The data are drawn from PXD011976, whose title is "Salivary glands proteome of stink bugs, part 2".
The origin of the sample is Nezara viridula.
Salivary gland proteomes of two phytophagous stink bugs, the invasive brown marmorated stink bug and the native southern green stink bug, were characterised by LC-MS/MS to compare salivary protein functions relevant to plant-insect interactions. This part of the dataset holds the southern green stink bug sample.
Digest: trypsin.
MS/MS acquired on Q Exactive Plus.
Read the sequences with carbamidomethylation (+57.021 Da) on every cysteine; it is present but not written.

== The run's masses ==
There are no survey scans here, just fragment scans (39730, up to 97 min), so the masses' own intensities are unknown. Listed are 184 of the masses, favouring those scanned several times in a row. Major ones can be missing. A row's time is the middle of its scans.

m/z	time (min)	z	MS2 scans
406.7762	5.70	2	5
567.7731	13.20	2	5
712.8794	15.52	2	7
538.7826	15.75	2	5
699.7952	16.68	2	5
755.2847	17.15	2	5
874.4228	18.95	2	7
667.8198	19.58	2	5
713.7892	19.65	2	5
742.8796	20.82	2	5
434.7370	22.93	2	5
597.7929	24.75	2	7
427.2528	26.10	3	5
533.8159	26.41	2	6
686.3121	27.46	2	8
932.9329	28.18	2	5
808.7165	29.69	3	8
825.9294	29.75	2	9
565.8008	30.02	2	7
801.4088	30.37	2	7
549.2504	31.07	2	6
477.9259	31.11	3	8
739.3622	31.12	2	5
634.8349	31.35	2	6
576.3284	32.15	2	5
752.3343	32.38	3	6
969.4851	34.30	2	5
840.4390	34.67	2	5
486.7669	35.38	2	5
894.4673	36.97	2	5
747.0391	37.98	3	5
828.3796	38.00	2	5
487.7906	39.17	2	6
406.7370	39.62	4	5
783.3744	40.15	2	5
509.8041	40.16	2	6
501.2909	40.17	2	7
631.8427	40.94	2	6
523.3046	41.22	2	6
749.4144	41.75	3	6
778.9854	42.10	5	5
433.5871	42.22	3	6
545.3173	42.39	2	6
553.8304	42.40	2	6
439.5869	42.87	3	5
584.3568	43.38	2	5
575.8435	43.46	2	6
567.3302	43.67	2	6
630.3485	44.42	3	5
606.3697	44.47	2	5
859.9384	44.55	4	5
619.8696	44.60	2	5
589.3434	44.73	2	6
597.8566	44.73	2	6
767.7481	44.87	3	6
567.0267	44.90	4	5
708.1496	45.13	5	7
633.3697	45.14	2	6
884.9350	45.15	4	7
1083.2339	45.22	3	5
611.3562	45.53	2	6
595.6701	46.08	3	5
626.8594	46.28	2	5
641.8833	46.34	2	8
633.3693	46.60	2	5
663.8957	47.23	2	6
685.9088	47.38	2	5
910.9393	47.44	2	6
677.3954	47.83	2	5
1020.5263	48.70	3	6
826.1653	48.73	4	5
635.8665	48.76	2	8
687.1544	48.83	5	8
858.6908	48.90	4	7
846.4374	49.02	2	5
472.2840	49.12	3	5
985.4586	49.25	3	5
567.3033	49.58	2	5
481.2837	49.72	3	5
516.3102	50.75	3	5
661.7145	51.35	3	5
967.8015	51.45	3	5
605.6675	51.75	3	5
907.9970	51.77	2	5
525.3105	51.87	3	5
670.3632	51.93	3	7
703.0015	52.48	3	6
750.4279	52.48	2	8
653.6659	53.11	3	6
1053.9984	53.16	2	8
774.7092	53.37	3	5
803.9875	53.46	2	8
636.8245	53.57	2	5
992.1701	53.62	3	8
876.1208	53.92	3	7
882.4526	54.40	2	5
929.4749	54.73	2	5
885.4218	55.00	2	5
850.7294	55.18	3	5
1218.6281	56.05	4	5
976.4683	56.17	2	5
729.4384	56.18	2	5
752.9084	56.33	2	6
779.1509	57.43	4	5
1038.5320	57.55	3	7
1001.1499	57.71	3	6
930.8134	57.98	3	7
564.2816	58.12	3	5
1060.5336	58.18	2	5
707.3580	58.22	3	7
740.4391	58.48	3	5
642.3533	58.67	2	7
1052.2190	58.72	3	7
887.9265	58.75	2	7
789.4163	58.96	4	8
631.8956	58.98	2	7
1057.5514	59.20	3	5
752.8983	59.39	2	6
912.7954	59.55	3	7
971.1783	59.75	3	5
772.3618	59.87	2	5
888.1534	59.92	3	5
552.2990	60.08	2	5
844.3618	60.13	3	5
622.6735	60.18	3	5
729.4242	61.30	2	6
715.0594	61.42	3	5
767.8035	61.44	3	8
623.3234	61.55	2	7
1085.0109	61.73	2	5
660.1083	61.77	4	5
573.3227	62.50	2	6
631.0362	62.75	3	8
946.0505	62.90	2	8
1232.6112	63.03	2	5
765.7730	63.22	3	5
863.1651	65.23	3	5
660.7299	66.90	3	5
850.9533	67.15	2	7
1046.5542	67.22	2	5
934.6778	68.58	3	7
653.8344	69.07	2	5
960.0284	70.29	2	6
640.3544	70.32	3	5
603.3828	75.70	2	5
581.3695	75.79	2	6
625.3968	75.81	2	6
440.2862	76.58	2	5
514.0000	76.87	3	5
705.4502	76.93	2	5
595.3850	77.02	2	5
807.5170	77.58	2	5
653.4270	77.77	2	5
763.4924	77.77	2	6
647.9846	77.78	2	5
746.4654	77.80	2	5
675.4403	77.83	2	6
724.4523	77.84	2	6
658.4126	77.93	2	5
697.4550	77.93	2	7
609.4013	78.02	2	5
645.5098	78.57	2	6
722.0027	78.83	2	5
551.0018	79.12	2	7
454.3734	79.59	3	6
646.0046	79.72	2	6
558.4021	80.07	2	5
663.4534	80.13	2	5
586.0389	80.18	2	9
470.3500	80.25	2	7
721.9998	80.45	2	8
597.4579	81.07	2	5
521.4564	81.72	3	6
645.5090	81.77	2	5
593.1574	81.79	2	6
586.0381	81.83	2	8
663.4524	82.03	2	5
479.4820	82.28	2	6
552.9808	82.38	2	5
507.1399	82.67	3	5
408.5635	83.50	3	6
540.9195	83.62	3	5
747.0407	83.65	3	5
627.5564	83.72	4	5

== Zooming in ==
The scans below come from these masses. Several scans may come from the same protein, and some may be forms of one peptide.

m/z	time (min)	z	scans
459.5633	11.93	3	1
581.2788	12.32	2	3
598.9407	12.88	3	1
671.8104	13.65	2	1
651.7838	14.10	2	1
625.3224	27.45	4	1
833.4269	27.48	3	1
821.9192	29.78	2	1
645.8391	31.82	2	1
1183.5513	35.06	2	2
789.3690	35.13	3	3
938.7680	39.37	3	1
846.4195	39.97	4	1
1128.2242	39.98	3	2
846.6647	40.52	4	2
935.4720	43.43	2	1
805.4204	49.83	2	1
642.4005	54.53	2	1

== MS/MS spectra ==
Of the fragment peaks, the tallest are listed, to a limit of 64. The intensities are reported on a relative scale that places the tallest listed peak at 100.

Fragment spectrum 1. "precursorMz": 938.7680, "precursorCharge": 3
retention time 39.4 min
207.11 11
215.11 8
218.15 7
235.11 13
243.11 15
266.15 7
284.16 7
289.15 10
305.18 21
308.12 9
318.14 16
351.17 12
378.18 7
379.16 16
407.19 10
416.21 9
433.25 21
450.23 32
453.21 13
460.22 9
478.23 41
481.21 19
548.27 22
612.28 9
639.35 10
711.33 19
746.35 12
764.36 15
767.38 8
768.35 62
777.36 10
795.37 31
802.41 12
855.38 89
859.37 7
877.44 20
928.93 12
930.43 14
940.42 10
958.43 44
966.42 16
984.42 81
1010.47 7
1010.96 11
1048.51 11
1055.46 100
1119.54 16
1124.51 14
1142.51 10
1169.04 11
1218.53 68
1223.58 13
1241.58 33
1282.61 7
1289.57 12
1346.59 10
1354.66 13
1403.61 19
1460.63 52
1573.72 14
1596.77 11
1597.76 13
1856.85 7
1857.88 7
Plausible peptides:
  VASGYPGYYPSVIGGGAYAESGYDQSAK (prob. 99%)
Source protein: Uncharacterized protein (NEZAVI_LOCUS13122, A0A9P0MRR1)
Marked peaks: 207.11 -> AY-CO internal, 218.15 -> y(2)+, 235.11 -> AY internal, 243.11 -> GGGA internal, 266.15 -> PSV-H2O internal, 284.16 -> PSV internal, 305.18 -> y(3)+, 308.12 -> SGY internal, 318.14 -> GYP internal, 379.16 -> ASGY internal, 416.21 -> y(4)-NH3+, 450.23 -> a(5)+, 460.22 -> b(5)-H2O+, 478.23 -> b(5)+, 481.21 -> YPGY internal, 548.27 -> y(5)+, 711.33 -> y(6)+, 768.35 -> y(7)+, 777.36 -> b(8)-H2O+, 795.37 -> b(8)+, 855.38 -> y(8)+, 928.93 -> y(19)++, 930.43 -> a(9)+, 940.42 -> b(9)-H2O+, 958.43 -> b(9)+, 966.42 -> y(9)-H2O+, 984.42 -> y(9)+, 1010.47 -> y(20)++, 1010.96 -> y(20)++ M+1, 1124.51 -> b(11)-H2O+, 1142.51 -> b(11)+, 1169.04 -> y(23)++, 1218.53 -> y(11)+, 1223.58 -> b(12)-H2O+, 1241.58 -> b(12)+, 1289.57 -> y(12)+, 1346.59 -> y(13)+, 1354.66 -> b(13)+, 1403.61 -> y(14)+, 1460.63 -> y(15)+, 1573.72 -> y(16)+, 1596.77 -> b(17)+, 1597.76 -> b(17)+ M+1, 1856.85 -> y(19)+

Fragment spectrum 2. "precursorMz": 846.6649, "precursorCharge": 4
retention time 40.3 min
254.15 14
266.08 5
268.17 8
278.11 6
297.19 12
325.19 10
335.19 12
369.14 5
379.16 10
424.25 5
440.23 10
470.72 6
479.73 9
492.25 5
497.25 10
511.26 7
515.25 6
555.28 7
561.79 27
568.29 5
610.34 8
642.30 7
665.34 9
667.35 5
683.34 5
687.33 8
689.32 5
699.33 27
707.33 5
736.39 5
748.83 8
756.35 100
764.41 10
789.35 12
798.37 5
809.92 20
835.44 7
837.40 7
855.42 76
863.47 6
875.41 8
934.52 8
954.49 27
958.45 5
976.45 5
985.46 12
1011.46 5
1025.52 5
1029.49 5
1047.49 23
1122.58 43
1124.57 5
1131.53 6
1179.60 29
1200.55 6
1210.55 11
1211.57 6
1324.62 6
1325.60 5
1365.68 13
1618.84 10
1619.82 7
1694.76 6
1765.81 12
Plausible peptides:
  SLNKEDSTTAYNN(deam)GVVAPGVWGPAVVGGSGYSTK (prob. 80%)
  SLNKEDSTTAYN(deam)NGVVAPGVWGPAVVGGSGYSTK (prob. 15%)
Positional isomers that this scan does not fully resolve.
Source protein: Uncharacterized protein (NEZAVI_LOCUS13122, A0A9P0MRR1)
Marked peaks (best match): 254.15 -> PGV internal, 268.17 -> VAP internal, 278.11 -> YN internal, 325.19 -> VAPG internal, 335.19 -> y(3)+, 424.25 -> PAVVG internal, 440.23 -> PGVW internal, 479.73 -> b(9)-H2O++, 497.25 -> PGVWG internal, 515.25 -> b(10)-H2O++, 555.28 -> y(5)+, 561.79 -> y(12)++, 642.30 -> y(6)+, 683.34 -> y(14)++, 687.33 -> b(6)+, 699.33 -> y(7)+, 748.83 -> b(14)++, 756.35 -> y(8)+, 789.35 -> b(15)-H2O++, 798.37 -> b(15)++, 809.92 -> y(17)++, 837.40 -> y(9)-H2O+, 855.42 -> y(9)+, 875.41 -> b(8)+, 954.49 -> y(10)+, 958.45 -> b(9)-H2O+, 976.45 -> b(9)+, 1025.52 -> y(11)+, 1029.49 -> b(10)-H2O+, 1047.49 -> b(10)+, 1122.58 -> y(12)+, 1131.53 -> b(22)++, 1179.60 -> y(13)+, 1210.55 -> b(11)+, 1365.68 -> y(14)+, 1618.84 -> y(17)+, 1694.76 -> b(16)+, 1765.81 -> b(17)+

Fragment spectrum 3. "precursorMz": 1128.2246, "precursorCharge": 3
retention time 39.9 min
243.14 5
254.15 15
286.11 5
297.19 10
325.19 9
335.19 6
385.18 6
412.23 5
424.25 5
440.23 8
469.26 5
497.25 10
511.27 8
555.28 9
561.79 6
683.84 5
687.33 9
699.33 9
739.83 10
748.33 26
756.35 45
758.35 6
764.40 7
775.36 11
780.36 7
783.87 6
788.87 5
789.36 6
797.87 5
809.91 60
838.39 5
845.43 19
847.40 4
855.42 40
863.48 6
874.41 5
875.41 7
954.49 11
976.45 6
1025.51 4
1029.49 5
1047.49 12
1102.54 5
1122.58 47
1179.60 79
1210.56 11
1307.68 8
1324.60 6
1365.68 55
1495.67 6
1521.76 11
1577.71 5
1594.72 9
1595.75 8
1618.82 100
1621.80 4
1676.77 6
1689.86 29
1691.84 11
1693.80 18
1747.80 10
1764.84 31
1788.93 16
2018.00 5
Plausible peptides:
  SLNKEDSTTAYNNGVVAPGVWGPAVVGGSGYSTK (prob. 99%)
Source protein: Uncharacterized protein (NEZAVI_LOCUS13122, A0A9P0MRR1)
Marked peaks: 243.14 -> NK internal, 254.15 -> PGV internal, 286.11 -> NNG internal, 325.19 -> VAPG internal, 335.19 -> y(3)+, 385.18 -> NNGV internal, 424.25 -> PAVVG internal, 440.23 -> PGVW internal, 497.25 -> PGVWG internal, 555.28 -> y(5)+, 561.79 -> y(12)++, 687.33 -> b(6)+, 699.33 -> y(7)+, 739.83 -> b(14)-NH3++, 748.33 -> b(14)++, 756.35 -> y(8)+, 788.87 -> b(15)-H2O++, 789.36 -> b(15)-NH3++, 797.87 -> b(15)++, 809.91 -> y(17)++, 838.39 -> y(9)-NH3+, 845.43 -> y(18)++, 847.40 -> b(16)++, 855.42 -> y(9)+, 874.41 -> b(17)-NH3++, 875.41 -> b(8)+, 954.49 -> y(10)+, 976.45 -> b(9)+, 1025.51 -> y(11)+, 1029.49 -> b(10)-H2O+, 1047.49 -> b(10)+, 1102.54 -> b(21)++, 1122.58 -> y(12)+, 1179.60 -> y(13)+, 1210.56 -> b(11)+, 1324.60 -> b(12)+, 1365.68 -> y(14)+, 1495.67 -> b(14)+, 1521.76 -> y(16)+, 1577.71 -> b(15)-NH3+, 1594.72 -> b(15)+, 1618.82 -> y(17)+, 1676.77 -> b(16)-NH3+, 1689.86 -> y(18)+, 1691.84 -> precursor++, 1693.80 -> b(16)+, 1747.80 -> b(17)-NH3+, 1764.84 -> b(17)+, 1788.93 -> y(19)+

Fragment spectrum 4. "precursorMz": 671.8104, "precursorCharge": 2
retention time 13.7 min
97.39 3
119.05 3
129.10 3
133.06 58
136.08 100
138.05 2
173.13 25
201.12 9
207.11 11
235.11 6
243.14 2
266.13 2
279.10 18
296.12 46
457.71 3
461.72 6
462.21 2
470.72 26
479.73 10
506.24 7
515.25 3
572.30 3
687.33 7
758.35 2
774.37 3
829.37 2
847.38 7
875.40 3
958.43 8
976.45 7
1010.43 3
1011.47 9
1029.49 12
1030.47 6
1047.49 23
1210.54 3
Relative to scan 3, this peptide measures about 2040.05 Da lighter. The peaks in common include that scan's b(6)+, b(8)+, b(9)+ and b(10)+.
Plausible peptides:
  SLNKEDSTTAYN (prob. 99%)
Source protein: Uncharacterized protein (NEZAVI_LOCUS13122, A0A9P0MRR1)
Marked peaks: 133.06 -> y(1)+, 136.08 -> immonium Y, 173.13 -> a(2)+, 201.12 -> b(2)+, 207.11 -> AY-CO internal, 235.11 -> AY internal, 243.14 -> NK internal, 279.10 -> y(2)-NH3+, 296.12 -> y(2)+, 479.73 -> b(9)-H2O++, 515.25 -> b(10)-H2O++, 572.30 -> b(5)+, 687.33 -> b(6)+, 774.37 -> b(7)+, 875.40 -> b(8)+, 958.43 -> b(9)-H2O+, 976.45 -> b(9)+, 1010.43 -> y(9)-H2O+, 1029.49 -> b(10)-H2O+, 1030.47 -> b(10)-NH3+, 1047.49 -> b(10)+

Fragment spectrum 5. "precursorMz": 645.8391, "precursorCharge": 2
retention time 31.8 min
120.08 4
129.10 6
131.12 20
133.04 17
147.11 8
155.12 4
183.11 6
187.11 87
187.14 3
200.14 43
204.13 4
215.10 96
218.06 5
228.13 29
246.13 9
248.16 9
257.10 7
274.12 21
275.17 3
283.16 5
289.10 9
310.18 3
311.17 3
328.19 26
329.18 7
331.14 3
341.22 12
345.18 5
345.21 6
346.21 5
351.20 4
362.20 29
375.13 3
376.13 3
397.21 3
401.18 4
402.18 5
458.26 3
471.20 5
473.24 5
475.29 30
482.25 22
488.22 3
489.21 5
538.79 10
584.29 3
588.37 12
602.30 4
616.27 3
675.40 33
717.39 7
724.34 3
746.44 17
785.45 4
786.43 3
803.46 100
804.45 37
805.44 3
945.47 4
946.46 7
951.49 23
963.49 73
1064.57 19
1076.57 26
Plausible peptides:
  DVLCGASIINTK (prob. 99%)
Source protein: Peptidase S1 domain-containing protein (NEZAVI_LOCUS11549, A0A9P0HJ08)
Marked peaks: 129.10 -> y(1)-H2O+, 133.04 -> immonium C(cam), 147.11 -> y(1)+, 187.11 -> a(2)+, 200.14 -> IN-CO internal, 215.10 -> b(2)+, 218.06 -> CG internal, 228.13 -> IN internal, 246.13 -> LC-CO internal, 248.16 -> y(2)+, 274.12 -> LC internal, 289.10 -> CGA internal, 310.18 -> b(3)-H2O+, 311.17 -> INT-H2O internal, 328.19 -> b(3)+, 329.18 -> INT internal, 331.14 -> LCG internal, 341.22 -> IIN internal, 345.18 -> y(3)-NH3+, 362.20 -> y(3)+, 376.13 -> CGAS internal, 402.18 -> LCGA internal, 458.26 -> y(4)-NH3+, 473.24 -> y(9)-H2O++, 475.29 -> y(4)+, 482.25 -> y(9)++, 488.22 -> b(4)+, 538.79 -> y(10)++, 588.37 -> y(5)+, 616.27 -> b(6)+, 675.40 -> y(6)+, 746.44 -> y(7)+, 785.45 -> y(8)-H2O+, 786.43 -> y(8)-NH3+, 803.46 -> y(8)+, 945.47 -> y(9)-H2O+, 946.46 -> y(9)-NH3+, 963.49 -> y(9)+, 1076.57 -> y(10)+

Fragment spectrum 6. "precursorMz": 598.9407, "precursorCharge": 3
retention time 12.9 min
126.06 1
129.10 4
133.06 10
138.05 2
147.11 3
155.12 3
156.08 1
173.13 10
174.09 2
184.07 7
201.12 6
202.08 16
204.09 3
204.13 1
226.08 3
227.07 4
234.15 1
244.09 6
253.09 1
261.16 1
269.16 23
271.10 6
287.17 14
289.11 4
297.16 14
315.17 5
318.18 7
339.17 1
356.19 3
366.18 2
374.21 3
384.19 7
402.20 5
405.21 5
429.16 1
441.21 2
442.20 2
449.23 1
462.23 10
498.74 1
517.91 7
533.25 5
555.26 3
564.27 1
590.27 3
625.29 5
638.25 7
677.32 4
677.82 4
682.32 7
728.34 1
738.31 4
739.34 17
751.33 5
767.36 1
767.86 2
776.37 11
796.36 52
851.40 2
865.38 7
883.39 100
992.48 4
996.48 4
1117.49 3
Plausible peptides:
  DQPTHVEHICESQSK (prob. 90%)
Source protein: SUEL-type lectin domain-containing protein (NEZAVI_LOCUS10542, A0A9P0HGH3)
Marked peaks: 129.10 -> y(1)-H2O+, 147.11 -> y(1)+, 226.08 -> b(2)-H2O+, 227.07 -> b(2)-NH3+, 234.15 -> y(2)+, 244.09 -> b(2)+, 442.20 -> b(4)+, 449.23 -> y(4)+, 517.91 -> y(13)+++, 677.32 -> y(11)++, 677.82 -> y(11)++ M+1, 738.31 -> y(6)+, 767.36 -> y(13)-H2O++, 767.86 -> y(13)-NH3++, 776.37 -> y(13)++, 851.40 -> y(7)+, 1117.49 -> y(9)+

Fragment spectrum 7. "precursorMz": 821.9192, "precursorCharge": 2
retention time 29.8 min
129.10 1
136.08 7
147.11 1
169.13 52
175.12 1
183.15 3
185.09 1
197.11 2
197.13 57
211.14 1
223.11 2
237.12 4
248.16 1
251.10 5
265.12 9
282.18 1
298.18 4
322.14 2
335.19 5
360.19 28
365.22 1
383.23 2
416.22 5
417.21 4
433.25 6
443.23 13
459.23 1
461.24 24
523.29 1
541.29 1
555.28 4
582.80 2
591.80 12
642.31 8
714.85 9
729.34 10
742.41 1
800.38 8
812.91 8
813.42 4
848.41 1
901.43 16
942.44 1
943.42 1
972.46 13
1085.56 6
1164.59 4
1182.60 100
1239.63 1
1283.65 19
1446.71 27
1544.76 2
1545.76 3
Plausible peptides:
  PVYTPLATASSGYSTK (prob. 99%)
Source protein: Uncharacterized protein (NEZAVI_LOCUS13122, A0A9P0MRR1)
Marked peaks: 129.10 -> y(1)-H2O+, 136.08 -> immonium Y, 147.11 -> y(1)+, 169.13 -> a(2)+, 183.15 -> PL-CO internal, 197.13 -> b(2)+, 211.14 -> PL internal, 223.11 -> YS-CO internal, 237.12 -> YT-CO internal, 248.16 -> y(2)+, 251.10 -> YS internal, 265.12 -> YT internal, 282.18 -> PLA internal, 335.19 -> y(3)+, 360.19 -> b(3)+, 383.23 -> TPLA internal, 433.25 -> a(4)+, 443.23 -> b(4)-H2O+, 461.24 -> b(4)+, 541.29 -> PLATAS internal, 555.28 -> y(5)+, 582.80 -> y(12)-H2O++, 591.80 -> y(12)++, 642.31 -> y(6)+, 714.85 -> y(14)-H2O++, 729.34 -> y(7)+, 742.41 -> b(7)+, 800.38 -> y(8)+, 812.91 -> precursor-H2O++, 901.43 -> y(9)+, 972.46 -> y(10)+, 1085.56 -> y(11)+, 1164.59 -> y(12)-H2O+, 1182.60 -> y(12)+, 1283.65 -> y(13)+, 1446.71 -> y(14)+, 1545.76 -> y(15)+

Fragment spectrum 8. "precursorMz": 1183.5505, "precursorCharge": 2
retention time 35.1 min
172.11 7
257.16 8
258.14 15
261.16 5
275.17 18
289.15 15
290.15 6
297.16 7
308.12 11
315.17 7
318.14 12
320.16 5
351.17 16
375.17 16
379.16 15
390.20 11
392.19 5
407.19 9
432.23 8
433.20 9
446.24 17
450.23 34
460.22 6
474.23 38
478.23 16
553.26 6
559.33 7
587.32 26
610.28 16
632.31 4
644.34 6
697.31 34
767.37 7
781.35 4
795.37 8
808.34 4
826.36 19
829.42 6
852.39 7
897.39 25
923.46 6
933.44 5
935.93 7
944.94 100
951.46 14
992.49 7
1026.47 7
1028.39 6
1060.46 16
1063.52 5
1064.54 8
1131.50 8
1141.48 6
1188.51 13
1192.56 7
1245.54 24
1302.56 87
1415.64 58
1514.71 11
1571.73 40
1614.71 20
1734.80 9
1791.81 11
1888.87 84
Plausible peptides:
  VASGYPGYGVIGGGAYAESGYDQK (prob. 99%)
Source protein: Uncharacterized protein (NEZAVI_LOCUS13122, A0A9P0MRR1)
Marked peaks: 257.16 -> y(2)-H2O+, 258.14 -> b(3)+, 275.17 -> y(2)+, 297.16 -> b(4)-H2O+, 308.12 -> SGY internal, 315.17 -> b(4)+, 318.14 -> GYP internal, 320.16 -> YGV internal, 375.17 -> GYPG internal, 379.16 -> ASGY internal, 390.20 -> y(3)+, 450.23 -> a(5)+, 460.22 -> b(5)-H2O+, 474.23 -> PGYGV internal, 478.23 -> b(5)+, 553.26 -> y(4)+, 587.32 -> PGYGVI internal, 610.28 -> y(5)+, 632.31 -> b(7)+, 697.31 -> y(6)+, 767.37 -> a(8)+, 795.37 -> b(8)+, 826.36 -> y(7)+, 852.39 -> b(9)+, 897.39 -> y(8)+, 923.46 -> a(10)+, 933.44 -> b(10)-H2O+, 935.93 -> y(19)-H2O++, 944.94 -> y(19)++, 951.46 -> b(10)+, 1026.47 -> y(20)++, 1060.46 -> y(9)+, 1064.54 -> b(11)+, 1131.50 -> y(10)+, 1188.51 -> y(11)+, 1245.54 -> y(12)+, 1302.56 -> y(13)+, 1415.64 -> y(14)+, 1514.71 -> y(15)+, 1571.73 -> y(16)+, 1734.80 -> y(17)+, 1791.81 -> y(18)+, 1888.87 -> y(19)+

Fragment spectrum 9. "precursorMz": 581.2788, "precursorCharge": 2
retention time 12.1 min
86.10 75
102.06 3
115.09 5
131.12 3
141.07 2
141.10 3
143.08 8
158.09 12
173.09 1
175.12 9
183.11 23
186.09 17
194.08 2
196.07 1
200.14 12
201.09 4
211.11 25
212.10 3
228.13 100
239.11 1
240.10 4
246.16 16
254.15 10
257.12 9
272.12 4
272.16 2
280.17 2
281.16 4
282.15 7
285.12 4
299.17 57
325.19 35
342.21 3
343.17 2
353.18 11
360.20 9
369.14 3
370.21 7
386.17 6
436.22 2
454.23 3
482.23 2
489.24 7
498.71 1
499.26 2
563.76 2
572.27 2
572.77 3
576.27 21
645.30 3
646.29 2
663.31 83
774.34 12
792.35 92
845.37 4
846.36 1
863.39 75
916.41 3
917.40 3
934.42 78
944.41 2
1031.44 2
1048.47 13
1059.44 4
Plausible peptides:
  LNAAESSENAR (prob. 99%)
Source protein: Uncharacterized protein (NEZAVI_LOCUS13122, A0A9P0MRR1)
Marked peaks: 86.10 -> immonium L/I, 102.06 -> immonium E, 115.09 -> AA-CO internal, 143.08 -> AA internal, 158.09 -> y(1)-NH3+, 173.09 -> AE-CO internal, 175.12 -> y(1)+, 186.09 -> NA internal, 200.14 -> a(2)+, 201.09 -> AE internal, 211.11 -> b(2)-NH3+, 228.13 -> b(2)+, 246.16 -> y(2)+, 257.12 -> NAA internal, 272.12 -> AAE internal, 281.16 -> b(3)-H2O+, 282.15 -> b(3)-NH3+, 299.17 -> b(3)+, 342.21 -> a(4)+, 343.17 -> y(3)-NH3+, 353.18 -> b(4)-NH3+, 360.20 -> y(3)+, 370.21 -> b(4)+, 386.17 -> NAAE internal, 482.23 -> b(5)-NH3+, 489.24 -> y(4)+, 499.26 -> b(5)+, 572.27 -> precursor-H2O++, 572.77 -> precursor-NH3++, 576.27 -> y(5)+, 645.30 -> y(6)-H2O+, 646.29 -> y(6)-NH3+, 663.31 -> y(6)+, 774.34 -> y(7)-H2O+, 792.35 -> y(7)+, 845.37 -> y(8)-H2O+, 846.36 -> y(8)-NH3+, 863.39 -> y(8)+, 917.40 -> y(9)-NH3+, 934.42 -> y(9)+, 1031.44 -> y(10)-NH3+, 1048.47 -> y(10)+

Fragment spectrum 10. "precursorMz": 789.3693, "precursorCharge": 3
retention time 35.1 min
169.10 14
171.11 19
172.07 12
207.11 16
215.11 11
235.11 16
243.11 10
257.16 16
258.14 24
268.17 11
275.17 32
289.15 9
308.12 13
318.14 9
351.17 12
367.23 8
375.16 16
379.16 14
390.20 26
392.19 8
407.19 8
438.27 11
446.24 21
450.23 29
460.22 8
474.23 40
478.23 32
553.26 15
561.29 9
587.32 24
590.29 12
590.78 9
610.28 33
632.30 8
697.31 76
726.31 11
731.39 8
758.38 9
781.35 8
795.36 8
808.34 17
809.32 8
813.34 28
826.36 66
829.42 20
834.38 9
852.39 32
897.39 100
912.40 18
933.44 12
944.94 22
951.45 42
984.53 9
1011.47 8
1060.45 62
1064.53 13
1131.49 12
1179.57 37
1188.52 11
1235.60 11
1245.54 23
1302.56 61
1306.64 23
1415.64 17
The same neutral mass as scan 8, in a different charge state and at about the same time. Recurring here: that scan's y(8)+, y(9)+, y(10)+, y(11)+, y(12)+, y(13)+, y(14)+ and y(19)++.
Plausible peptides:
  VASGYPGYGVIGGGAYAESGYDQK (prob. 99%)
Source protein: Uncharacterized protein (NEZAVI_LOCUS13122, A0A9P0MRR1)
Marked peaks: 171.11 -> b(2)+, 172.07 -> GGG internal, 207.11 -> AY-CO internal, 235.11 -> AY internal, 243.11 -> GGGA internal, 257.16 -> y(2)-H2O+, 258.14 -> b(3)+, 275.17 -> y(2)+, 308.12 -> SGY internal, 318.14 -> GYP internal, 375.16 -> GYPG internal, 379.16 -> ASGY internal, 390.20 -> y(3)+, 450.23 -> a(5)+, 460.22 -> b(5)-H2O+, 474.23 -> PGYGV internal, 478.23 -> b(5)+, 553.26 -> y(4)+, 587.32 -> PGYGVI internal, 610.28 -> y(5)+, 632.30 -> b(7)+, 697.31 -> y(6)+, 795.36 -> b(8)+, 808.34 -> y(7)-H2O+, 809.32 -> y(7)-NH3+, 826.36 -> y(7)+, 834.38 -> b(9)-H2O+, 852.39 -> b(9)+, 897.39 -> y(8)+, 933.44 -> b(10)-H2O+, 944.94 -> y(19)++, 951.45 -> b(10)+, 1060.45 -> y(9)+, 1064.53 -> b(11)+, 1131.49 -> y(10)+, 1188.52 -> y(11)+, 1235.60 -> b(14)+, 1245.54 -> y(12)+, 1302.56 -> y(13)+, 1306.64 -> b(15)+, 1415.64 -> y(14)+

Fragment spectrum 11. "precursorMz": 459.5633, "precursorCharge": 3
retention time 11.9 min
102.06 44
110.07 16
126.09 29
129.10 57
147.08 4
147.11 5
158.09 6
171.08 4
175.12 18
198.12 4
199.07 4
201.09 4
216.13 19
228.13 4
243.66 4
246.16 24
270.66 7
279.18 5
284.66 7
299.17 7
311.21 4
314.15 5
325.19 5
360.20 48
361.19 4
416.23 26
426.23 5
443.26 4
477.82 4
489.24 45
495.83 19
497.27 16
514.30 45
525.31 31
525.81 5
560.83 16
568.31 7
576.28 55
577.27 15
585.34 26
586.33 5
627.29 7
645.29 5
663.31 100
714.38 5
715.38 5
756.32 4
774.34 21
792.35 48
Relative to scan 9, this peptide measures about 215.13 Da heavier. The peaks in common include scan 9's y(1)+, y(2)+, y(3)+, y(4)+, y(5)+, y(6)+ and y(7)+. Shifted by that mass: that scan's b(2)+ to 443.26 (b(4)+ here), b(3)+ to 514.30 (b(5)+ here), b(4)+ to 585.34 (b(6)+ here), b(5)+ to 714.38 (b(7)+ here).
Plausible peptides:
  SKLNAAESSENAR (prob. 95%)
Source protein: Uncharacterized protein (NEZAVI_LOCUS13122, A0A9P0MRR1)
Marked peaks: 102.06 -> immonium E, 158.09 -> y(1)-NH3+, 175.12 -> y(1)+, 198.12 -> b(2)-H2O+, 201.09 -> AE internal, 216.13 -> b(2)+, 228.13 -> LN internal, 246.16 -> y(2)+, 284.66 -> b(6)-NH3++, 299.17 -> LNA internal, 311.21 -> b(3)-H2O+, 360.20 -> y(3)+, 426.23 -> b(4)-NH3+, 443.26 -> b(4)+, 489.24 -> y(4)+, 497.27 -> b(5)-NH3+, 514.30 -> b(5)+, 568.31 -> b(6)-NH3+, 576.28 -> y(5)+, 585.34 -> b(6)+, 663.31 -> y(6)+, 714.38 -> b(7)+, 774.34 -> y(7)-H2O+, 792.35 -> y(7)+

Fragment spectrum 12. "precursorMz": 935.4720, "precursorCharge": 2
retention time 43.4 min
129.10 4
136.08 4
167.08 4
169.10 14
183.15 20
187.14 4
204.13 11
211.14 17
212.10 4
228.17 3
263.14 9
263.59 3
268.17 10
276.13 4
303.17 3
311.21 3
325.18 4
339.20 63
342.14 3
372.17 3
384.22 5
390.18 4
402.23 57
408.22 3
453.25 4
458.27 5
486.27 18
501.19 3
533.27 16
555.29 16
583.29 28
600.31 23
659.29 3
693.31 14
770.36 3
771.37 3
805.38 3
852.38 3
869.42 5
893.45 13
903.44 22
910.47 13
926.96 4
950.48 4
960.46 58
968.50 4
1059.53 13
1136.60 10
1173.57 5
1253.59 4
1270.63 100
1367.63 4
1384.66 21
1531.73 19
Plausible peptides:
  PLQFNPNVGPLCMPTGK (prob. 99%)
Source protein: Peptidase S1 domain-containing protein (NEZAVI_LOCUS11549, A0A9P0HJ08)
Marked peaks: 129.10 -> y(1)-H2O+, 183.15 -> a(2)+, 204.13 -> y(2)+, 211.14 -> b(2)+, 212.10 -> NP internal, 268.17 -> GPL internal, 276.13 -> QF internal, 311.21 -> a(3)+, 339.20 -> b(3)+, 384.22 -> y(4)-H2O+, 390.18 -> QFN internal, 402.23 -> y(4)+, 458.27 -> a(4)+, 486.27 -> b(4)+, 533.27 -> y(5)+, 583.29 -> b(5)-NH3+, 600.31 -> b(5)+, 693.31 -> y(6)+, 893.45 -> b(8)-NH3+, 903.44 -> y(8)+, 910.47 -> b(8)+, 926.96 -> precursor-NH3++, 950.48 -> b(9)-NH3+, 960.46 -> y(9)+, 1059.53 -> y(10)+, 1173.57 -> y(11)+, 1253.59 -> y(12)-NH3+, 1270.63 -> y(12)+, 1367.63 -> y(13)-NH3+, 1384.66 -> y(13)+, 1531.73 -> y(14)+

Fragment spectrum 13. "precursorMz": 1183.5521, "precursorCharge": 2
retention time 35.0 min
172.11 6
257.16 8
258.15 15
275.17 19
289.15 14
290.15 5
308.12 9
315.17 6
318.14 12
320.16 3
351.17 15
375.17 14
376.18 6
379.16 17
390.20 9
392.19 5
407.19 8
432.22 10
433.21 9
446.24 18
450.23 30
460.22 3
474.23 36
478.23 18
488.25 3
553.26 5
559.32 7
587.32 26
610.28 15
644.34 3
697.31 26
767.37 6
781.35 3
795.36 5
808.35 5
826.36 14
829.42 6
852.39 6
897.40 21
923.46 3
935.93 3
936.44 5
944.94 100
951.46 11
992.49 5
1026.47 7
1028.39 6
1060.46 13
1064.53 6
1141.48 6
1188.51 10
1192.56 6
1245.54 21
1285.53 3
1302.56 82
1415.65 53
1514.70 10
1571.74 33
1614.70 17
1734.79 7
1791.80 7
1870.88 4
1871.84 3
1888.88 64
Same precursor as scan 8 and at about the same time. Shared peaks include that scan's y(14)+, y(15)+, y(16)+, y(17)+, y(18)+, y(19)+, y(19)++ and y(20)++.
Plausible peptides:
  VASGYPGYGVIGGGAYAESGYDQK (prob. 99%)
Source protein: Uncharacterized protein (NEZAVI_LOCUS13122, A0A9P0MRR1)
Marked peaks: 257.16 -> y(2)-H2O+, 258.15 -> b(3)+, 275.17 -> y(2)+, 308.12 -> SGY internal, 315.17 -> b(4)+, 318.14 -> GYP internal, 320.16 -> YGV internal, 375.17 -> GYPG internal, 379.16 -> ASGY internal, 390.20 -> y(3)+, 450.23 -> a(5)+, 460.22 -> b(5)-H2O+, 474.23 -> PGYGV internal, 478.23 -> b(5)+, 553.26 -> y(4)+, 587.32 -> PGYGVI internal, 610.28 -> y(5)+, 697.31 -> y(6)+, 767.37 -> a(8)+, 795.36 -> b(8)+, 808.35 -> y(7)-H2O+, 826.36 -> y(7)+, 852.39 -> b(9)+, 897.40 -> y(8)+, 923.46 -> a(10)+, 935.93 -> y(19)-H2O++, 936.44 -> y(19)-NH3++, 944.94 -> y(19)++, 951.46 -> b(10)+, 1026.47 -> y(20)++, 1060.46 -> y(9)+, 1064.53 -> b(11)+, 1188.51 -> y(11)+, 1245.54 -> y(12)+, 1285.53 -> y(13)-NH3+, 1302.56 -> y(13)+, 1415.65 -> y(14)+, 1514.70 -> y(15)+, 1571.74 -> y(16)+, 1734.79 -> y(17)+, 1791.80 -> y(18)+, 1870.88 -> y(19)-H2O+, 1871.84 -> y(19)-NH3+, 1888.88 -> y(19)+

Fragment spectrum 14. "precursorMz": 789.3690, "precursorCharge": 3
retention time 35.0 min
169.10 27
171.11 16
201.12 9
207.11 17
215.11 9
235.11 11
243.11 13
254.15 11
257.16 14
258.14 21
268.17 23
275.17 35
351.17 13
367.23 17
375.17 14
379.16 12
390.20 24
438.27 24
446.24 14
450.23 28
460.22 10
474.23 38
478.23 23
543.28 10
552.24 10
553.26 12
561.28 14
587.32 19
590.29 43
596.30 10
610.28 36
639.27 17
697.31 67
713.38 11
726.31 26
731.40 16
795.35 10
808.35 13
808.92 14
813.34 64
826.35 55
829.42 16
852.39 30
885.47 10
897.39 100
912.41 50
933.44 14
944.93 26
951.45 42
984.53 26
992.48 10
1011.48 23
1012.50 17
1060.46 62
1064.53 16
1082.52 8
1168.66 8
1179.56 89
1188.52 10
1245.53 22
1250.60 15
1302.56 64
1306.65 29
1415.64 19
The same precursor as scan 10 and at about the same time. The peaks in common include scan 10's y(7)+, y(8)+, y(9)+, y(11)+, y(12)+, y(13)+, y(14)+ and y(19)++.
Plausible peptides:
  VASGYPGYGVIGGGAYAESGYDQK (prob. 99%)
Source protein: Uncharacterized protein (NEZAVI_LOCUS13122, A0A9P0MRR1)
Marked peaks: 171.11 -> b(2)+, 207.11 -> AY-CO internal, 235.11 -> AY internal, 243.11 -> GGGA internal, 257.16 -> y(2)-H2O+, 258.14 -> b(3)+, 275.17 -> y(2)+, 375.17 -> GYPG internal, 379.16 -> ASGY internal, 390.20 -> y(3)+, 450.23 -> a(5)+, 460.22 -> b(5)-H2O+, 474.23 -> PGYGV internal, 478.23 -> b(5)+, 553.26 -> y(4)+, 587.32 -> PGYGVI internal, 610.28 -> y(5)+, 697.31 -> y(6)+, 795.35 -> b(8)+, 808.35 -> y(7)-H2O+, 826.35 -> y(7)+, 852.39 -> b(9)+, 897.39 -> y(8)+, 933.44 -> b(10)-H2O+, 944.93 -> y(19)++, 951.45 -> b(10)+, 1060.46 -> y(9)+, 1064.53 -> b(11)+, 1188.52 -> y(11)+, 1245.53 -> y(12)+, 1302.56 -> y(13)+, 1306.65 -> b(15)+, 1415.64 -> y(14)+

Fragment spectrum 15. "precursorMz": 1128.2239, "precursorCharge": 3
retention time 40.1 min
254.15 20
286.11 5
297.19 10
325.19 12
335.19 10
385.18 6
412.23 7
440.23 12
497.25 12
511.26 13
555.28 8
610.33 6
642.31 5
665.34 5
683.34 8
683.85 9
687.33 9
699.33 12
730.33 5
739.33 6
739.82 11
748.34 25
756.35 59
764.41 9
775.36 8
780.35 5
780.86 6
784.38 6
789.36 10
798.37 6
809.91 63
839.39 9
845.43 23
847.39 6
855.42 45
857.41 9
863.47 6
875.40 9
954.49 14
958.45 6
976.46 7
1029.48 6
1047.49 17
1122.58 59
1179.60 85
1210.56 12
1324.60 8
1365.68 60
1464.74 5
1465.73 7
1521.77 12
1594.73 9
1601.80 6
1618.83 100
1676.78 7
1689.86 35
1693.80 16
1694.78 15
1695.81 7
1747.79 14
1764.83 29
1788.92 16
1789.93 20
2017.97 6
The same precursor as scan 3 and at about the same time. Recurring here: that scan's y(13)+, y(14)+, y(16)+, y(17)+, y(17)++, y(18)+, y(18)++ and y(19)+.
Plausible peptides:
  SLNKEDSTTAYNNGVVAPGVWGPAVVGGSGYSTK (prob. 99%)
Source protein: Uncharacterized protein (NEZAVI_LOCUS13122, A0A9P0MRR1)
Marked peaks: 254.15 -> PGV internal, 286.11 -> NNG internal, 325.19 -> VAPG internal, 335.19 -> y(3)+, 385.18 -> NNGV internal, 440.23 -> PGVW internal, 497.25 -> PGVWG internal, 555.28 -> y(5)+, 642.31 -> y(6)+, 683.34 -> y(14)++, 683.85 -> y(14)++ M+1, 687.33 -> b(6)+, 699.33 -> y(7)+, 739.33 -> y(8)-NH3+, 739.82 -> b(14)-NH3++, 748.34 -> b(14)++, 756.35 -> y(8)+, 789.36 -> b(15)-NH3++, 809.91 -> y(17)++, 845.43 -> y(18)++, 847.39 -> b(16)++, 855.42 -> y(9)+, 875.40 -> b(8)+, 954.49 -> y(10)+, 958.45 -> b(9)-H2O+, 976.46 -> b(9)+, 1029.48 -> b(10)-H2O+, 1047.49 -> b(10)+, 1122.58 -> y(12)+, 1179.60 -> y(13)+, 1210.56 -> b(11)+, 1324.60 -> b(12)+, 1365.68 -> y(14)+, 1464.74 -> y(15)+, 1521.77 -> y(16)+, 1594.73 -> b(15)+, 1601.80 -> y(17)-NH3+, 1618.83 -> y(17)+, 1676.78 -> b(16)-NH3+, 1689.86 -> y(18)+, 1693.80 -> b(16)+, 1747.79 -> b(17)-NH3+, 1764.83 -> b(17)+, 1788.92 -> y(19)+, 1789.93 -> y(19)+ M+1, 2017.97 -> b(20)+

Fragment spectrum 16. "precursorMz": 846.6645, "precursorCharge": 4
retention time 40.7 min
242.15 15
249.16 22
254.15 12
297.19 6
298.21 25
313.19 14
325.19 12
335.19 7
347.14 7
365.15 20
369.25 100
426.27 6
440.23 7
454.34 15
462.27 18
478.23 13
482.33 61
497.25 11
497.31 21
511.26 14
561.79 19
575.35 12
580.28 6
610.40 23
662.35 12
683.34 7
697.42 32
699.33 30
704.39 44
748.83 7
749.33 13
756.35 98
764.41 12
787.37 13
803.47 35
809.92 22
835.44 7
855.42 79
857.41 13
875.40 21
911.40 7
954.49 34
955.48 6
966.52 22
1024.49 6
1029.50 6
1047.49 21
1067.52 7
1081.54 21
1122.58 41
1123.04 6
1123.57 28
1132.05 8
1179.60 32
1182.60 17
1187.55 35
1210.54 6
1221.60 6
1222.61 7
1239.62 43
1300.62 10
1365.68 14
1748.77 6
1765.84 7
Compared with scan 3, this peptide measures about 0.98 Da heavier. Shared peaks include scan 3's y(8)+, y(9)+, y(10)+, y(12)+, y(12)++, y(13)+, y(14)+ and y(17)++. Moved by the same mass, divided by the ion's charge: scan 3's b(14)++ to 748.83, b(17)+ to 1765.84.
Plausible peptides:
  SLNKEDSTTAYNN(deam)GVVAPGVWGPAVVGGSGYSTK (prob. 75%)
  SLNKEDSTTAYN(deam)NGVVAPGVWGPAVVGGSGYSTK (prob. 15%)
Positional isomers that this scan does not fully resolve.
Source protein: Uncharacterized protein (NEZAVI_LOCUS13122, A0A9P0MRR1)
Marked peaks (best match): 254.15 -> PGV internal, 313.19 -> VVGG internal, 325.19 -> VAPG internal, 335.19 -> y(3)+, 440.23 -> PGVW internal, 561.79 -> y(12)++, 683.34 -> y(14)++, 699.33 -> y(7)+, 748.83 -> b(14)++, 756.35 -> y(8)+, 809.92 -> y(17)++, 855.42 -> y(9)+, 857.41 -> b(8)-H2O+, 875.40 -> b(8)+, 954.49 -> y(10)+, 1029.50 -> b(10)-H2O+, 1047.49 -> b(10)+, 1122.58 -> y(12)+, 1123.04 -> b(22)-NH3++, 1179.60 -> y(13)+, 1210.54 -> b(11)+, 1365.68 -> y(14)+, 1748.77 -> b(17)-NH3+, 1765.84 -> b(17)+

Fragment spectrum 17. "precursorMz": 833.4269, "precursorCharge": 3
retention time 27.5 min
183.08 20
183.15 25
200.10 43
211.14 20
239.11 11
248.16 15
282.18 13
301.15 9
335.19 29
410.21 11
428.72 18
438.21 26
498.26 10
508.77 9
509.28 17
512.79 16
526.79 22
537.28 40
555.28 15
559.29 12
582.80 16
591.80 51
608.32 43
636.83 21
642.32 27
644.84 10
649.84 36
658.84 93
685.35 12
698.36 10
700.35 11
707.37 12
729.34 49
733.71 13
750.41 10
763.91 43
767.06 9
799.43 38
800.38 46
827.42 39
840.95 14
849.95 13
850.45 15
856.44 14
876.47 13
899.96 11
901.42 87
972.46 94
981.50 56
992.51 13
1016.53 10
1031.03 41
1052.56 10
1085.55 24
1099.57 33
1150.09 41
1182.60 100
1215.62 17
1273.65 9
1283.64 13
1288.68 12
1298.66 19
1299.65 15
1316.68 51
Relative to scan 7, the neutral mass is about 855.44 Da heavier. The peaks in common include scan 7's y(7)+, y(8)+, y(9)+, y(10)+, y(11)+, y(12)+, y(12)++ and y(13)+. Moved by the same mass: that scan's b(2)+ to 1052.56 (b(9)+ here), b(3)+ to 1215.62 (b(10)+ here), b(4)+ to 1316.68 (b(11)+ here).
Plausible peptides:
  AQTHVYRPVYTPLATASSGYSTK (prob. 99%)
Source protein: Uncharacterized protein (NEZAVI_LOCUS13122, A0A9P0MRR1)
Marked peaks: 183.08 -> b(2)-NH3+, 183.15 -> PL-CO internal, 200.10 -> b(2)+, 211.14 -> PL internal, 239.11 -> TH internal, 248.16 -> y(2)+, 282.18 -> PLA internal, 301.15 -> b(3)+, 335.19 -> y(3)+, 410.21 -> a(4)+, 428.72 -> b(7)++, 438.21 -> b(4)+, 498.26 -> y(4)+, 509.28 -> a(5)+, 526.79 -> b(9)++, 537.28 -> b(5)+, 555.28 -> y(5)+, 582.80 -> y(12)-H2O++, 591.80 -> y(12)++, 608.32 -> b(10)++, 649.84 -> b(11)-H2O++, 658.84 -> b(11)++, 698.36 -> b(12)-H2O++, 700.35 -> b(6)+, 707.37 -> b(12)++, 729.34 -> y(7)+, 763.91 -> b(13)++, 767.06 -> y(21)+++, 799.43 -> b(14)++, 800.38 -> y(8)+, 827.42 -> precursor-H2O+++, 840.95 -> b(15)-H2O++, 849.95 -> b(15)++, 850.45 -> b(15)++ M+1, 856.44 -> b(7)+, 876.47 -> b(16)-H2O++, 899.96 -> y(17)++, 901.42 -> y(9)+, 972.46 -> y(10)+, 981.50 -> y(18)++, 1031.03 -> y(19)++, 1052.56 -> b(9)+, 1085.55 -> y(11)+, 1099.57 -> y(20)++, 1150.09 -> y(21)++, 1182.60 -> y(12)+, 1215.62 -> b(10)+, 1283.64 -> y(13)+, 1288.68 -> a(11)+, 1298.66 -> b(11)-H2O+, 1299.65 -> b(11)-NH3+, 1316.68 -> b(11)+

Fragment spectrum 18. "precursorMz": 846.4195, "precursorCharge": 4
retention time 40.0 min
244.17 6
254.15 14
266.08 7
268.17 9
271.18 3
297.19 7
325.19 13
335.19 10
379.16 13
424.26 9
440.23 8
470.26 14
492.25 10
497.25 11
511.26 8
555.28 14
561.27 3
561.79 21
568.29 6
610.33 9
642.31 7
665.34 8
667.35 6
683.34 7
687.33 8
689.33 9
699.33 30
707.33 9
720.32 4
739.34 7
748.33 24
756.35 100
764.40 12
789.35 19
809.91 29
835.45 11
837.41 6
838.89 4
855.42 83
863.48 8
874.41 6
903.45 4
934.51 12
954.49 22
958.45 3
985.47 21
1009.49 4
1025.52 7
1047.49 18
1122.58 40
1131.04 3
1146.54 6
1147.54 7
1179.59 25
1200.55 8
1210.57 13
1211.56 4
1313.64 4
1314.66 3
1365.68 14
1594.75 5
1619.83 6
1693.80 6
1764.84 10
Same neutral mass as scan 15, in a different charge state and at about the same time. Recurring here: scan 15's y(8)+, y(9)+, y(10)+, y(12)+, y(13)+, y(14)+, y(14)++ and y(17)++.
Plausible peptides:
  SLNKEDSTTAYNNGVVAPGVWGPAVVGGSGYSTK (prob. 99%)
Source protein: Uncharacterized protein (NEZAVI_LOCUS13122, A0A9P0MRR1)
Marked peaks: 254.15 -> PGV internal, 268.17 -> VAP internal, 325.19 -> VAPG internal, 335.19 -> y(3)+, 424.26 -> PAVVG internal, 440.23 -> PGVW internal, 497.25 -> PGVWG internal, 555.28 -> y(5)+, 561.79 -> y(12)++, 642.31 -> y(6)+, 683.34 -> y(14)++, 687.33 -> b(6)+, 699.33 -> y(7)+, 748.33 -> b(14)++, 756.35 -> y(8)+, 809.91 -> y(17)++, 837.41 -> y(9)-H2O+, 838.89 -> b(16)-NH3++, 855.42 -> y(9)+, 874.41 -> b(17)-NH3++, 954.49 -> y(10)+, 958.45 -> b(9)-H2O+, 1009.49 -> b(20)++, 1025.52 -> y(11)+, 1047.49 -> b(10)+, 1122.58 -> y(12)+, 1131.04 -> b(22)++, 1179.59 -> y(13)+, 1365.68 -> y(14)+, 1594.75 -> b(15)+, 1693.80 -> b(16)+, 1764.84 -> b(17)+

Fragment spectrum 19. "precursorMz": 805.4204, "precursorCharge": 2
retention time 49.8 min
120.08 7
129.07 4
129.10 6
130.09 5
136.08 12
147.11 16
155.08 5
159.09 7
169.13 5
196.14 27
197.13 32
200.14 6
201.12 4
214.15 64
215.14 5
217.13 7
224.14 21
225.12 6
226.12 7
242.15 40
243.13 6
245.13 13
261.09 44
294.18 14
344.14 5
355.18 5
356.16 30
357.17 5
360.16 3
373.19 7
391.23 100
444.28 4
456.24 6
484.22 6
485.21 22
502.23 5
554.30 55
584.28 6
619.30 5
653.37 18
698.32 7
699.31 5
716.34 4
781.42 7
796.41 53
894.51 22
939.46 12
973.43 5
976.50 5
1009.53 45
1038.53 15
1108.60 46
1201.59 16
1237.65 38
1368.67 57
Plausible peptides:
  QLMEVDLKVMQ(deam)FK (prob. 75%)
Source protein: Peptidase S1 domain-containing protein (NEZAVI_LOCUS11549, A0A9P0HJ08), if the peptide is right
Marked peaks: 120.08 -> immonium F, 129.10 -> y(1)-H2O+, 130.09 -> y(1)-NH3+, 147.11 -> y(1)+, 214.15 -> a(2)+, 224.14 -> b(2)-H2O+, 225.12 -> b(2)-NH3+, 242.15 -> b(2)+, 261.09 -> ME internal, 294.18 -> y(2)+, 344.14 -> EVD internal, 355.18 -> b(3)-H2O+, 356.16 -> b(3)-NH3+, 360.16 -> MEV internal, 373.19 -> b(3)+, 484.22 -> b(4)-H2O+, 485.21 -> b(4)-NH3+, 502.23 -> b(4)+, 584.28 -> b(5)-NH3+, 698.32 -> b(6)-H2O+, 699.31 -> b(6)-NH3+, 781.42 -> y(6)+, 796.41 -> precursor-H2O++, 894.51 -> y(7)+, 1009.53 -> y(8)+, 1108.60 -> y(9)+, 1237.65 -> y(10)+, 1368.67 -> y(11)+

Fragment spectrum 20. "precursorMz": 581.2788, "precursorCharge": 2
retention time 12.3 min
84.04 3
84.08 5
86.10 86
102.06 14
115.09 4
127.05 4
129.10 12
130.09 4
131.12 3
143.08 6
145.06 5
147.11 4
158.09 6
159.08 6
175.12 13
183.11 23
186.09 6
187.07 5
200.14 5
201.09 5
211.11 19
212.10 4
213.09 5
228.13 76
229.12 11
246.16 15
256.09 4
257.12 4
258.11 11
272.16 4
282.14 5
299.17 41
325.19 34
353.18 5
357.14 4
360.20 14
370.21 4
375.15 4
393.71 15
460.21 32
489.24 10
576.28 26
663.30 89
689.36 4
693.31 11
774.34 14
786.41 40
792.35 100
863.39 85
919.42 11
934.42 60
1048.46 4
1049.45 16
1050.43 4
The same precursor as scan 9 and at about the same time. The peaks in common include scan 9's y(3)+, y(4)+, y(5)+, y(6)+, y(7)+, y(8)+, y(9)+ and y(10)+.
Plausible peptides:
  LNAAESSENAR (prob. 99%)
Source protein: Uncharacterized protein (NEZAVI_LOCUS13122, A0A9P0MRR1)
Marked peaks: 84.04 -> immonium E-H2O, 86.10 -> immonium L/I, 102.06 -> immonium E, 115.09 -> AA-CO internal, 143.08 -> AA internal, 158.09 -> y(1)-NH3+, 175.12 -> y(1)+, 186.09 -> NA internal, 200.14 -> a(2)+, 201.09 -> AE internal, 211.11 -> b(2)-NH3+, 228.13 -> b(2)+, 246.16 -> y(2)+, 257.12 -> NAA internal, 282.14 -> b(3)-NH3+, 299.17 -> b(3)+, 353.18 -> b(4)-NH3+, 360.20 -> y(3)+, 370.21 -> b(4)+, 375.15 -> AESS internal, 489.24 -> y(4)+, 576.28 -> y(5)+, 663.30 -> y(6)+, 774.34 -> y(7)-H2O+, 792.35 -> y(7)+, 863.39 -> y(8)+, 934.42 -> y(9)+, 1048.46 -> y(10)+

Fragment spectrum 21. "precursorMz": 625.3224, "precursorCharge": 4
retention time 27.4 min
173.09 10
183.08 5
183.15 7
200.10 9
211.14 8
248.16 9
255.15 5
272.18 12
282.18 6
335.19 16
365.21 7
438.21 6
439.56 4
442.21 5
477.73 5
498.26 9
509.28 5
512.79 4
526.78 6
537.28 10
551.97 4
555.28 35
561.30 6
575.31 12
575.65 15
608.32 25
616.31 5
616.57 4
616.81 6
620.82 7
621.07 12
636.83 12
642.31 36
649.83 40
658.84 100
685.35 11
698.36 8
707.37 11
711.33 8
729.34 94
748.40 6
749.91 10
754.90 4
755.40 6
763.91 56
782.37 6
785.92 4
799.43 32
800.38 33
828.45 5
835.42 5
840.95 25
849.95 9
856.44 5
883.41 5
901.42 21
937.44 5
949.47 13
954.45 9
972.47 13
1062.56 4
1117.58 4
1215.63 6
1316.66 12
Same neutral mass as scan 17, at another charge and at about the same time. The peaks in common include scan 17's y(2)+, y(3)+, y(4)+, y(5)+, y(7)+, y(8)+, y(9)+ and y(10)+.
Plausible peptides:
  AQTHVYRPVYTPLATASSGYSTK (prob. 99%)
Source protein: Uncharacterized protein (NEZAVI_LOCUS13122, A0A9P0MRR1)
Marked peaks: 173.09 -> AT internal, 183.08 -> b(2)-NH3+, 183.15 -> PL-CO internal, 200.10 -> b(2)+, 211.14 -> PL internal, 248.16 -> y(2)+, 282.18 -> PLA internal, 335.19 -> y(3)+, 438.21 -> b(4)+, 439.56 -> b(11)+++, 442.21 -> y(9)-H2O++, 477.73 -> y(10)-H2O++, 498.26 -> y(4)+, 509.28 -> a(5)+, 526.78 -> b(9)++, 537.28 -> b(5)+, 555.28 -> y(5)+, 608.32 -> b(10)++, 620.82 -> precursor-H2O++++, 621.07 -> precursor-NH3++++, 642.31 -> y(6)+, 649.83 -> b(11)-H2O++, 658.84 -> b(11)++, 698.36 -> b(12)-H2O++, 707.37 -> b(12)++, 711.33 -> y(7)-H2O+, 729.34 -> y(7)+, 754.90 -> b(13)-H2O++, 755.40 -> b(13)-NH3++, 763.91 -> b(13)++, 782.37 -> y(8)-H2O+, 799.43 -> b(14)++, 800.38 -> y(8)+, 828.45 -> a(7)+, 840.95 -> b(15)-H2O++, 849.95 -> b(15)++, 856.44 -> b(7)+, 883.41 -> y(9)-H2O+, 901.42 -> y(9)+, 954.45 -> y(10)-H2O+, 972.47 -> y(10)+, 1215.63 -> b(10)+, 1316.66 -> b(11)+

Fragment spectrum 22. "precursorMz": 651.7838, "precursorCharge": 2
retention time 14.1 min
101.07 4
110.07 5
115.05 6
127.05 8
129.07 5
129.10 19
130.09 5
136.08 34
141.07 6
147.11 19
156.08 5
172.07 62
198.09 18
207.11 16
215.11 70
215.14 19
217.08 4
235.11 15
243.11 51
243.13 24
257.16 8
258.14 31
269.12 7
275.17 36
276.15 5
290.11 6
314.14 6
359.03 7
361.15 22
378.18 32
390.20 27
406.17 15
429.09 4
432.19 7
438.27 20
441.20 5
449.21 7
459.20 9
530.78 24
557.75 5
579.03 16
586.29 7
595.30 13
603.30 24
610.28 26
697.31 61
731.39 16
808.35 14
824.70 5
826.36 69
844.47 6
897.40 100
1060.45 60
Relative to scan 14, this peptide measures about 1063.53 Da lighter. The peaks in common include that scan's y(2)+, y(3)+, y(5)+, y(6)+, y(7)+ and y(8)+. Moved by the same mass: that scan's b(15)+ to 243.11 (b(4)+ here).
Plausible peptides:
  GGGAYAESGYDQK (prob. 99%)
Source protein: Uncharacterized protein (NEZAVI_LOCUS13122, A0A9P0MRR1)
Marked peaks: 101.07 -> immonium Q, 115.05 -> b(2)+, 129.07 -> GA internal, 129.10 -> y(1)-H2O+, 130.09 -> y(1)-NH3+, 136.08 -> immonium Y, 147.11 -> y(1)+, 172.07 -> b(3)+, 207.11 -> AY-CO internal, 215.11 -> a(4)+, 217.08 -> ES internal, 235.11 -> AY internal, 243.11 -> b(4)+, 257.16 -> y(2)-H2O+, 258.14 -> y(2)-NH3+, 275.17 -> y(2)+, 378.18 -> a(5)+, 390.20 -> y(3)+, 406.17 -> b(5)+, 610.28 -> y(5)+, 697.31 -> y(6)+, 808.35 -> y(7)-H2O+, 826.36 -> y(7)+, 897.40 -> y(8)+

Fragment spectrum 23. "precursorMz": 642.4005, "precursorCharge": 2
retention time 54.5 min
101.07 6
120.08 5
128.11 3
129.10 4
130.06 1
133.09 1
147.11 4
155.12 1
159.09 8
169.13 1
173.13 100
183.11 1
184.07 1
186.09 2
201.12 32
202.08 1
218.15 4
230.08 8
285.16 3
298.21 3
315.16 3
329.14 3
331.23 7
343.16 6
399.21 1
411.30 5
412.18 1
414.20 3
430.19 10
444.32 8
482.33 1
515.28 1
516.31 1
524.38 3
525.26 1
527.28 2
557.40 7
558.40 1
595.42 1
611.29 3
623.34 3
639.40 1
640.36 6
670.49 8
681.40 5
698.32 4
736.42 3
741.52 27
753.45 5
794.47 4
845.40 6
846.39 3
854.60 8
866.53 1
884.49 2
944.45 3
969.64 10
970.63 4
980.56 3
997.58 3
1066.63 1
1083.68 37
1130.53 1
Plausible peptides:
  TVNDIALLLLAK (prob. 99%)
Source protein: Peptidase S1 domain-containing protein (NEZAVI_LOCUS11549, A0A9P0HJ08)
Marked peaks: 129.10 -> y(1)-H2O+, 147.11 -> y(1)+, 173.13 -> a(2)+, 183.11 -> b(2)-H2O+, 201.12 -> b(2)+, 202.08 -> ND-CO internal, 218.15 -> y(2)+, 230.08 -> ND internal, 298.21 -> IAL internal, 315.16 -> b(3)+, 329.14 -> VND internal, 331.23 -> y(3)+, 343.16 -> NDI internal, 411.30 -> IALL internal, 412.18 -> b(4)-H2O+, 414.20 -> NDIA internal, 430.19 -> b(4)+, 444.32 -> y(4)+, 525.26 -> b(5)-H2O+, 557.40 -> y(5)+, 670.49 -> y(6)+, 741.52 -> y(7)+, 854.60 -> y(8)+, 969.64 -> y(9)+, 1083.68 -> y(10)+

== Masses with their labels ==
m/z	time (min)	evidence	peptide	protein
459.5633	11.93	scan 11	SKLNAAESSENAR	Uncharacterized protein (A0A9P0MRR1)
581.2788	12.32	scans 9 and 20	LNAAESSENAR	Uncharacterized protein (A0A9P0MRR1)
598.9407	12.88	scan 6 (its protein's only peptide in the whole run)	DQPTHVEHICESQSK	SUEL-type lectin domain-containing protein (A0A9P0HGH3) (rests on one peptide)
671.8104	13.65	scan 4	SLNKEDSTTAYN	Uncharacterized protein (A0A9P0MRR1)
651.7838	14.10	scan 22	GGGAYAESGYDQK	Uncharacterized protein (A0A9P0MRR1)
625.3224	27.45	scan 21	AQTHVYRPVYTPLATASSGYSTK	Uncharacterized protein (A0A9P0MRR1)
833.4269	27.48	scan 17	AQTHVYRPVYTPLATASSGYSTK	Uncharacterized protein (A0A9P0MRR1)
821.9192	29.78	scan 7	PVYTPLATASSGYSTK	Uncharacterized protein (A0A9P0MRR1)
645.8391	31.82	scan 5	DVLCGASIINTK	Peptidase S1 domain-containing protein (A0A9P0HJ08)
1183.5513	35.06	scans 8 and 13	VASGYPGYGVIGGGAYAESGYDQK	Uncharacterized protein (A0A9P0MRR1)
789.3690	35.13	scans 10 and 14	VASGYPGYGVIGGGAYAESGYDQK	Uncharacterized protein (A0A9P0MRR1)
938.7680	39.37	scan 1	VASGYPGYYPSVIGGGAYAESGYDQSAK	Uncharacterized protein (A0A9P0MRR1)
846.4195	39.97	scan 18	SLNKEDSTTAYNNGVVAPGVWGPAVVGGSGYSTK	Uncharacterized protein (A0A9P0MRR1)
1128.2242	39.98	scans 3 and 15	SLNKEDSTTAYNNGVVAPGVWGPAVVGGSGYSTK	Uncharacterized protein (A0A9P0MRR1)
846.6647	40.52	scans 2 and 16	SLNKEDSTTAYNN(deam)GVVAPGVWGPAVVGGSGYSTK (site uncertain)	Uncharacterized protein (A0A9P0MRR1)
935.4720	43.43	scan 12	PLQFNPNVGPLCMPTGK	Peptidase S1 domain-containing protein (A0A9P0HJ08)
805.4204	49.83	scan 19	QLMEVDLKVMQ(deam)FK (uncertain)	Peptidase S1 domain-containing protein (A0A9P0HJ08), if the peptide is right
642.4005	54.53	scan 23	TVNDIALLLLAK	Peptidase S1 domain-containing protein (A0A9P0HJ08)

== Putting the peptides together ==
- Scans 1, 2, 3, 4, 7, 8, 9, 10, 11, 13, 14, 15, 16, 17, 18, 20, 21 and 22: 9 peptides of Uncharacterized protein (NEZAVI_LOCUS13122, A0A9P0MRR1). These scans cover residues 26-48, 73-100, 144-156, 168-191 and 203-236 of its 785 residues.
- Scans 5, 12 and 23: 3 peptides of Peptidase S1 domain-containing protein (NEZAVI_LOCUS11549, A0A9P0HJ08). These scans cover residues 87-98 and 153-181 of its 319 residues. Scan 19 may belong here too.